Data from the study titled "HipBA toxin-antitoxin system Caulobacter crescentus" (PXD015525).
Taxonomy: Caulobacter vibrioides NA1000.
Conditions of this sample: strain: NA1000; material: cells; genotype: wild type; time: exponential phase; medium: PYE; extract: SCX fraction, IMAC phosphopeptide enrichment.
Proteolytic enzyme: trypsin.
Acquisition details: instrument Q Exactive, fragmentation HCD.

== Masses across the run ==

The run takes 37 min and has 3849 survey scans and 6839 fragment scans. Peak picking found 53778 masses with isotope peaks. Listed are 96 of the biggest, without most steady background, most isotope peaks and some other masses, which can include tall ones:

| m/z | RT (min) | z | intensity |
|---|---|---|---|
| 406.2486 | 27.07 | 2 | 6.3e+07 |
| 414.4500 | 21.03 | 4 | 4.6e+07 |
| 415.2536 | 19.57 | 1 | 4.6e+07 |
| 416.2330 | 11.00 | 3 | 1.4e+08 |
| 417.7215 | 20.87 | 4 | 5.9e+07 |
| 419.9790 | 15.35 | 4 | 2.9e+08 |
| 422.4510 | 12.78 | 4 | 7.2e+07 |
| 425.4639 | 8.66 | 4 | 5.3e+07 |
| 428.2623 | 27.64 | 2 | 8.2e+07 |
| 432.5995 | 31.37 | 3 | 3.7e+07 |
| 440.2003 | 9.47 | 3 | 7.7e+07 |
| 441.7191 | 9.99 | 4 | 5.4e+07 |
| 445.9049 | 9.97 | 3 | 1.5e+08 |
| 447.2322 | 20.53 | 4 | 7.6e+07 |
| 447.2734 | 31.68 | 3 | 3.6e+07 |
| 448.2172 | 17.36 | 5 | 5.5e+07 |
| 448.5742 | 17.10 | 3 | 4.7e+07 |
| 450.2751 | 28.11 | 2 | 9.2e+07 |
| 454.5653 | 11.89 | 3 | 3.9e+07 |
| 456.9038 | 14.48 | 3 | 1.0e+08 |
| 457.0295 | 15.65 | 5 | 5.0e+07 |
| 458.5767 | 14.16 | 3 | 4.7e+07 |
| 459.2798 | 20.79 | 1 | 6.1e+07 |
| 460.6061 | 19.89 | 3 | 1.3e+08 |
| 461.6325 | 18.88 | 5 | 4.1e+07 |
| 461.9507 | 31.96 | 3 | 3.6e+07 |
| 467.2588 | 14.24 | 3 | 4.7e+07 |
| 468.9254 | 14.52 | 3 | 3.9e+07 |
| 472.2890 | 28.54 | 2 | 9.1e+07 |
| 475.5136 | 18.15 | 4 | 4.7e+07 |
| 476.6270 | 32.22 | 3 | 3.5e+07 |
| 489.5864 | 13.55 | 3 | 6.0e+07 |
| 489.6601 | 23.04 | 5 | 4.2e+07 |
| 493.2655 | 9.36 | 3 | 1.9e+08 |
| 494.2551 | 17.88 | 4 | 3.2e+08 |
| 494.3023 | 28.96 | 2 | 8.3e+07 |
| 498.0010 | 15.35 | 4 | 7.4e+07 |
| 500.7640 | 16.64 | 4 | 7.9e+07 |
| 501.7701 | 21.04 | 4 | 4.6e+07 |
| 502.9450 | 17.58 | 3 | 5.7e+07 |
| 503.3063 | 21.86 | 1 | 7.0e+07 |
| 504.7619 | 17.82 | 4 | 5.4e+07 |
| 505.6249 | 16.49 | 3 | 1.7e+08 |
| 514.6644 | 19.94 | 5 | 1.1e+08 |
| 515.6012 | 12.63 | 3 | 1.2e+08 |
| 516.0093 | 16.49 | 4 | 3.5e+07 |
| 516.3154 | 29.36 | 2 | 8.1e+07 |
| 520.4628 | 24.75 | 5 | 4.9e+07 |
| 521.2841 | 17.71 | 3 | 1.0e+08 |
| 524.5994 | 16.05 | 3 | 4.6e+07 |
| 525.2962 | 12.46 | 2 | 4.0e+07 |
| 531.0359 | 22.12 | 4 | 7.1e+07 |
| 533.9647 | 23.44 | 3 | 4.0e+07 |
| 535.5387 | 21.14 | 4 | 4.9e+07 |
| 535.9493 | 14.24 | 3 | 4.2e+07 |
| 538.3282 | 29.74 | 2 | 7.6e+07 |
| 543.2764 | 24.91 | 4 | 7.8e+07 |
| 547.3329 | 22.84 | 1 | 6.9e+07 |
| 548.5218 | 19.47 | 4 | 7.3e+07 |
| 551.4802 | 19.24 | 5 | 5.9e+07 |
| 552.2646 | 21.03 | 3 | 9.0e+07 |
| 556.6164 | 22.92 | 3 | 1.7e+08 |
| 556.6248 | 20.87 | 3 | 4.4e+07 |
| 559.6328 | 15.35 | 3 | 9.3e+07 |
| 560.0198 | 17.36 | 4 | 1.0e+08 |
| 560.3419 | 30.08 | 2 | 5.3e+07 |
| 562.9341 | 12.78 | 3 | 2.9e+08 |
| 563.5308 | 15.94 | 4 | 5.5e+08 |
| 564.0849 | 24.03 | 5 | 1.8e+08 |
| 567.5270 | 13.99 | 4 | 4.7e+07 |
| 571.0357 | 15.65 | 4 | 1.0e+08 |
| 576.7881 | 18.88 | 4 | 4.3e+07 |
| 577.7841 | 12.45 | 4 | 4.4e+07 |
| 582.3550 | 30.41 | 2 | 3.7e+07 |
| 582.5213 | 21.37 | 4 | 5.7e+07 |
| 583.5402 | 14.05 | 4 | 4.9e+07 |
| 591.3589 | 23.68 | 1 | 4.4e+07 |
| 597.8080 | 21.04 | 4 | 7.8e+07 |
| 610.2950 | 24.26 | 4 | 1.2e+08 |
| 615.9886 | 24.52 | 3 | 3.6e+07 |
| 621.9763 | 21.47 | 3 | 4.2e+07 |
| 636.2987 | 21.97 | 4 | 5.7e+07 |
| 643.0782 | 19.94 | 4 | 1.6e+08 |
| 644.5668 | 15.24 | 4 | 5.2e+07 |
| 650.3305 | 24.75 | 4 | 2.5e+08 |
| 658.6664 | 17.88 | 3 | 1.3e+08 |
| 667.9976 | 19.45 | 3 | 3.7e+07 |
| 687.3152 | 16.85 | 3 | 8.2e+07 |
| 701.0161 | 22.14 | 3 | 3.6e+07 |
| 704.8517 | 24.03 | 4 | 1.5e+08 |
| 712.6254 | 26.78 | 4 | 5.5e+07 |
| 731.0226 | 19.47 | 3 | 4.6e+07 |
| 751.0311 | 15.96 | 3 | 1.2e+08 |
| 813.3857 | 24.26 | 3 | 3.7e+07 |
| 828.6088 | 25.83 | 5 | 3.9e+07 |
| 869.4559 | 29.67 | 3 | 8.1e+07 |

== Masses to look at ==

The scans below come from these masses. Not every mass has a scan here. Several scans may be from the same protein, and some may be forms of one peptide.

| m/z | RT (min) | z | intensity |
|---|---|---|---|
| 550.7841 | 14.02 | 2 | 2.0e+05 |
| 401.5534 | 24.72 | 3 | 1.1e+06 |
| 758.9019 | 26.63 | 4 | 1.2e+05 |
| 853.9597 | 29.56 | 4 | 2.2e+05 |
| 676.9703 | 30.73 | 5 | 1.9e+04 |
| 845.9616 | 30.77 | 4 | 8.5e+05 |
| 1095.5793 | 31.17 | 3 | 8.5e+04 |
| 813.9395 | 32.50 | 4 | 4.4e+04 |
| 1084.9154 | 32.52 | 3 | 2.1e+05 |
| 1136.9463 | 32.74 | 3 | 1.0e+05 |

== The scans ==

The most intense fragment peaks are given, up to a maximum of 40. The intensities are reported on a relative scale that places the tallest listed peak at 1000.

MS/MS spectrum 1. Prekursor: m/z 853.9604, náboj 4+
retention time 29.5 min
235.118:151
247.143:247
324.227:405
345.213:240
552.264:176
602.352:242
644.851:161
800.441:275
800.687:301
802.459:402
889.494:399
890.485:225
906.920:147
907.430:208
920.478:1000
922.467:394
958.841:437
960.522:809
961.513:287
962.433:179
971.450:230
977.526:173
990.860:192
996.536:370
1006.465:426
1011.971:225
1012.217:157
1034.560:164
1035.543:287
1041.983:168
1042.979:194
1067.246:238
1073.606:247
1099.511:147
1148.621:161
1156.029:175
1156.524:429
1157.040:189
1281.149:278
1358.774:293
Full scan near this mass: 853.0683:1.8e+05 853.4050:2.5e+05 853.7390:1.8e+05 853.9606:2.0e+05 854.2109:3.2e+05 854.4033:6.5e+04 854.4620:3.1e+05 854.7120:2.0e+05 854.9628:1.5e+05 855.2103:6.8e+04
Annotation: 920.478 y16 2+, 960.522 y8, 958.841 y26 3+, 324.227 internal PLI, 802.459 y6, 889.494 y7, 996.536 y27 3+, 1281.149 y23 2+, 1073.606 y9, 552.264 internal PPDIE, 644.851 y11 2+
Sequence: GSAPLIISLPHTGTDIPPDIESQLASPW(diox)LARK (0.35)

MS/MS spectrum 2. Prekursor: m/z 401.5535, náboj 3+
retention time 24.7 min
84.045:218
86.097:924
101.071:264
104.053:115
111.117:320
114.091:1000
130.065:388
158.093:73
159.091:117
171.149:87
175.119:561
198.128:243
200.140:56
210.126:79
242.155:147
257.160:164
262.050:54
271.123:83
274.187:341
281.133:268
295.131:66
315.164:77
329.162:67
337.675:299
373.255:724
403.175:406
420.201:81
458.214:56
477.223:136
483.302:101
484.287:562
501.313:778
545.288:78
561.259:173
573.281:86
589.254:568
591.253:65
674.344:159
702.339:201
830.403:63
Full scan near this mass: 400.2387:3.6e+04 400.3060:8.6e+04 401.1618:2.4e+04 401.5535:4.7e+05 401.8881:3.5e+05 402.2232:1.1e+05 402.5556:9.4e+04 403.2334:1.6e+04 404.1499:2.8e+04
Annotation: 86.097 imm. L/I, 501.313 y4, 373.255 y3, 589.254 b4, 484.287 y4-NH3, 175.119 y1, 403.175 b3, 274.187 y2, 101.071 imm. Q, 84.045 imm. Q-NH3, 702.339 b5, 561.259 a4, 257.160 y2-NH3, 674.344 a5, 159.091 imm. W, 104.053 imm. M, 483.302 y4-H2O, 271.123 b2-NH3, 158.093 y1-NH3, 295.131 b4 2+, 830.403 b6, 458.214 internal RDW
Sequence: MRDWLQVVR (0.99)

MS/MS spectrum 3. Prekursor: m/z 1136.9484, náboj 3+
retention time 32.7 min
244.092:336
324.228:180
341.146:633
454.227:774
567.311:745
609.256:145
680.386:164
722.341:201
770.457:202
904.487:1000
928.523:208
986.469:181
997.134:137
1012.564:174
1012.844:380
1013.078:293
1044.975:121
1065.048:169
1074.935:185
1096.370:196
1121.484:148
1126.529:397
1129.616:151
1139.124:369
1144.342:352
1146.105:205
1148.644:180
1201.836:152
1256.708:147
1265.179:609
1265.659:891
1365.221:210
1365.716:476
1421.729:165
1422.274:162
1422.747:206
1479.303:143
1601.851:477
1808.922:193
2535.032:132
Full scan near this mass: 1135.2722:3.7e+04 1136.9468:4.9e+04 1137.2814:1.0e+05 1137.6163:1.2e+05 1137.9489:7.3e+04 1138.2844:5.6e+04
Annotation: 904.487 y16 2+, 454.227 b5, 567.311 b6, 341.146 b4, 1265.179 y23 2+, 1601.851 b16, 1365.716 y25 2+ 13C, 244.092 b3, 1365.221 y25 2+, 928.523 y8, 770.457 y6, 324.228 internal PLI, 680.386 b7, 1256.708 y11
Sequence: (fo)-GSAPLIISLPHTGTDIPPDIESQLASPWLARK (0.40)

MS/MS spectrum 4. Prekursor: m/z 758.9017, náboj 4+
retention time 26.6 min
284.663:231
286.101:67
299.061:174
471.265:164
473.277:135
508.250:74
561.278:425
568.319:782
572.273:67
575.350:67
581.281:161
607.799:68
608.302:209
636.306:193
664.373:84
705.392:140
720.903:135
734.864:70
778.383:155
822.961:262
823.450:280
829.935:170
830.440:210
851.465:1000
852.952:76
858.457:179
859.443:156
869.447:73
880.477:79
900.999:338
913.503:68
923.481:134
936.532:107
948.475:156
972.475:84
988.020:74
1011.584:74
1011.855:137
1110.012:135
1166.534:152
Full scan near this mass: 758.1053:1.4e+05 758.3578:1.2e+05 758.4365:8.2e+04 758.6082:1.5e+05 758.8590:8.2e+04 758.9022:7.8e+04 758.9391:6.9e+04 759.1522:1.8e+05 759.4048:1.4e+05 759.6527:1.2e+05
Annotation: 851.465 y16 2+, 561.278 b5, 900.999 y17 2+, 822.961 y15 2+, 858.457 b8, 581.281 b11 2+, 473.277 y8 2+, 720.903 y13 2+, 936.532 y18 2+, 664.373 y12 2+, 607.799 b12-H2O 2+, 575.350 y5, 572.273 b11-H2O 2+
Sequence: RAM(ox)SVPVTSDTAVGGFILPGDRVDVLSTR (0.90)

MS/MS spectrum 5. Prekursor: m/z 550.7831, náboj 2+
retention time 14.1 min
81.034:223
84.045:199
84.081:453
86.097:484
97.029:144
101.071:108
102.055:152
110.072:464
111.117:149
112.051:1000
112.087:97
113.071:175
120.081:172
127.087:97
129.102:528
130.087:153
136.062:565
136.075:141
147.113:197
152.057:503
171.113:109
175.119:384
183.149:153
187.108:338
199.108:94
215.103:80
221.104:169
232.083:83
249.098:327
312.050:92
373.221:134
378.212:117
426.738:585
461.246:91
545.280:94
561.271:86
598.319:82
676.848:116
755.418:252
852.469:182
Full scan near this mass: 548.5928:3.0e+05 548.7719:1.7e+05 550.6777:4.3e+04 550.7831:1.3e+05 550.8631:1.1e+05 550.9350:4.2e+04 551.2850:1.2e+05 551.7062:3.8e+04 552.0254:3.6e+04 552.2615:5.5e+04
Annotation: 426.738 y8 2+, 86.097 imm. L/I, 110.072 imm. H, 175.119 y1, 249.098 b2, 755.418 y7, 84.045 a1, 852.469 y8, 221.104 a2, 378.212 y7 2+, 101.071 imm. Q, 112.087 imm. R-NH3, 545.280 y5
Sequence: (pyro)-QHPPLANANR (0.90)

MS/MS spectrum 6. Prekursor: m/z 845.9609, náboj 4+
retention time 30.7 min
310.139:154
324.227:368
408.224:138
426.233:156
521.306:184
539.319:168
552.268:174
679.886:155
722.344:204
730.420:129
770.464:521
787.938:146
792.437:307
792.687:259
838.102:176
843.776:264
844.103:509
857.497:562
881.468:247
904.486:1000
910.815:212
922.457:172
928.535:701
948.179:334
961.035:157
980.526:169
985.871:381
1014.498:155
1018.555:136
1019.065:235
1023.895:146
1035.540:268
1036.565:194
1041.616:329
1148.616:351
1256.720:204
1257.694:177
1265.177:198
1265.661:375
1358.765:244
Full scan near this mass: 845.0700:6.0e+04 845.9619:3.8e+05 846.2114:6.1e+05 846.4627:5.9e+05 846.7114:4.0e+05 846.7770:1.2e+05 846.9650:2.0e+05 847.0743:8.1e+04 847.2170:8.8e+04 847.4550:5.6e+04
Annotation: 904.486 y16 2+, 928.535 y8, 857.497 y7, 770.464 y6, 844.103 y23 3+ 13C, 985.871 y27 3+, 324.227 internal PLI, 948.179 y26 3+, 1041.616 y9, 843.776 y23 3+, 881.468 y24 3+, 1019.065 y18 2+ 13C, 1256.720 y11, 1265.177 y23 2+, 521.306 y9 2+, 552.268 internal PPDIE, 539.319 b6, 961.035 y17 2+, 426.233 b5, 310.139 internal PPD, 408.224 b5-H2O, 1018.555 y18 2+
Sequence: GSAPLIISLPHTGTDIPPDIESQLASPWLARK (0.90)

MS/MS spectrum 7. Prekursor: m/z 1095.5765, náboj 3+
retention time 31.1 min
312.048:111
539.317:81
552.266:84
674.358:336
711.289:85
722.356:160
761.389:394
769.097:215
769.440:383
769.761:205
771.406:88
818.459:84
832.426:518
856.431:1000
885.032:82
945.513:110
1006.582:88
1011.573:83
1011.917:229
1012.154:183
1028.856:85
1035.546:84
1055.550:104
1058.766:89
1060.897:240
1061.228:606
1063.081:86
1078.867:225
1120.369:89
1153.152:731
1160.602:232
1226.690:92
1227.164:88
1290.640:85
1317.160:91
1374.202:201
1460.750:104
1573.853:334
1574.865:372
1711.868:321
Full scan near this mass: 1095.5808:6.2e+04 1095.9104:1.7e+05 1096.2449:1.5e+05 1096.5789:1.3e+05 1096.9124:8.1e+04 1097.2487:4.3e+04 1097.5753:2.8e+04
Annotation: 856.431 y15 2+, 832.426 y7, 761.389 y6, 1574.865 b16 13C, 674.358 y5, 1573.853 b16, 1711.868 y15, 1160.602 y10, 945.513 y8, 1055.550 y9-H2O, 1460.750 b15, 1226.690 b13-H2O, 1317.160 y24 2+, 1227.164 b24 2+, 552.266 internal PPDIE, 539.317 b6
Sequence: GSAPLIISLPHTGTDIPPDIESQLASPW(diox)LAR (0.35)

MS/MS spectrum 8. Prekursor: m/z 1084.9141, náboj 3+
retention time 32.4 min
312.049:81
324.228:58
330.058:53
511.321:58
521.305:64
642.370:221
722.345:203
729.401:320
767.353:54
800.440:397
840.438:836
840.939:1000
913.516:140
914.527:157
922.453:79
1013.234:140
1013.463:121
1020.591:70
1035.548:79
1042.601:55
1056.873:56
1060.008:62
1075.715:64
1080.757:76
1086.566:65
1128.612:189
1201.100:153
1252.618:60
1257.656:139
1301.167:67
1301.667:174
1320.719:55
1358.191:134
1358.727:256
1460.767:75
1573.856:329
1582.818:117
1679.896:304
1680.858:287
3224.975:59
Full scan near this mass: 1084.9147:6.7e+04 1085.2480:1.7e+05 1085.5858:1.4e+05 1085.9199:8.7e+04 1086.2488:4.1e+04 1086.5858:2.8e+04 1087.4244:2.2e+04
Compared with scan 6, this peptide measures about 128.09 Da lighter. Shifted by that mass: scan 6's y6 to 642.370 (y5 here), y7 to 729.401 (y6 here), y8 to 800.440 (y7 here), y9 to 913.516 (y8 here), y11 to 1128.612 (y10 here).
Annotation: 840.939 y15 2+ 13C, 840.438 y15 2+, 800.440 y7, 1573.856 b16, 729.401 y6, 642.370 y5, 1128.612 y10, 1301.667 y24 2+ 13C, 1201.100 y22 2+, 913.516 y8, 1257.656 y11, 1582.818 y14, 1460.767 b15, 1301.167 y24 2+, 324.228 internal PLI
Sequence: GSAPLIISLPHTGTDIPPDIESQLASPWLAR (0.90)

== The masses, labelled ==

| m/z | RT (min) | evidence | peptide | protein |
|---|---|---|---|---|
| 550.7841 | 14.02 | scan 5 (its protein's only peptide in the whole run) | (pyro)-QHPPLANANR | Endo-1,3-1,4-beta glucanase-related protein (A0A0H3C8R4) (rests on one peptide) |
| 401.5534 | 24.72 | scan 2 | MRDWLQVVR | N-formylglutamate deformylase (A0A0H3C694) |
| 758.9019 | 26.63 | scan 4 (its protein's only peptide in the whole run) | RAM(ox)SVPVTSDTAVGGFILPGDRVDVLSTR | cpaB (rests on one peptide) |
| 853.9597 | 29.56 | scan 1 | GSAPLIISLPHTGTDIPPDIESQLASPW(diox)LARK (only a guess) | N-formylglutamate deformylase (A0A0H3C694), if the peptide is right |
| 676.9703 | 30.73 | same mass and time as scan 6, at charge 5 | GSAPLIISLPHTGTDIPPDIESQLASPWLARK | N-formylglutamate deformylase (A0A0H3C694) |
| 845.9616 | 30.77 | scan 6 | GSAPLIISLPHTGTDIPPDIESQLASPWLARK | N-formylglutamate deformylase (A0A0H3C694) |
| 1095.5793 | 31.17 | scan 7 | GSAPLIISLPHTGTDIPPDIESQLASPW(diox)LAR (only a guess) | N-formylglutamate deformylase (A0A0H3C694), if the peptide is right |
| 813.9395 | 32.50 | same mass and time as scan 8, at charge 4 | GSAPLIISLPHTGTDIPPDIESQLASPWLAR | N-formylglutamate deformylase (A0A0H3C694) |
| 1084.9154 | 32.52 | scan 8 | GSAPLIISLPHTGTDIPPDIESQLASPWLAR | N-formylglutamate deformylase (A0A0H3C694) |
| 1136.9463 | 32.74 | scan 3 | (fo)-GSAPLIISLPHTGTDIPPDIESQLASPWLARK (only a guess) | N-formylglutamate deformylase (A0A0H3C694), if the peptide is right |

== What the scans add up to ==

- Scans 2, 6 and 8: 3 peptides of N-formylglutamate deformylase (CCNA_01009, A0A0H3C694). These scans cover residues 1-41 of its 271 residues. Scans 1, 3 and 7 may belong here too.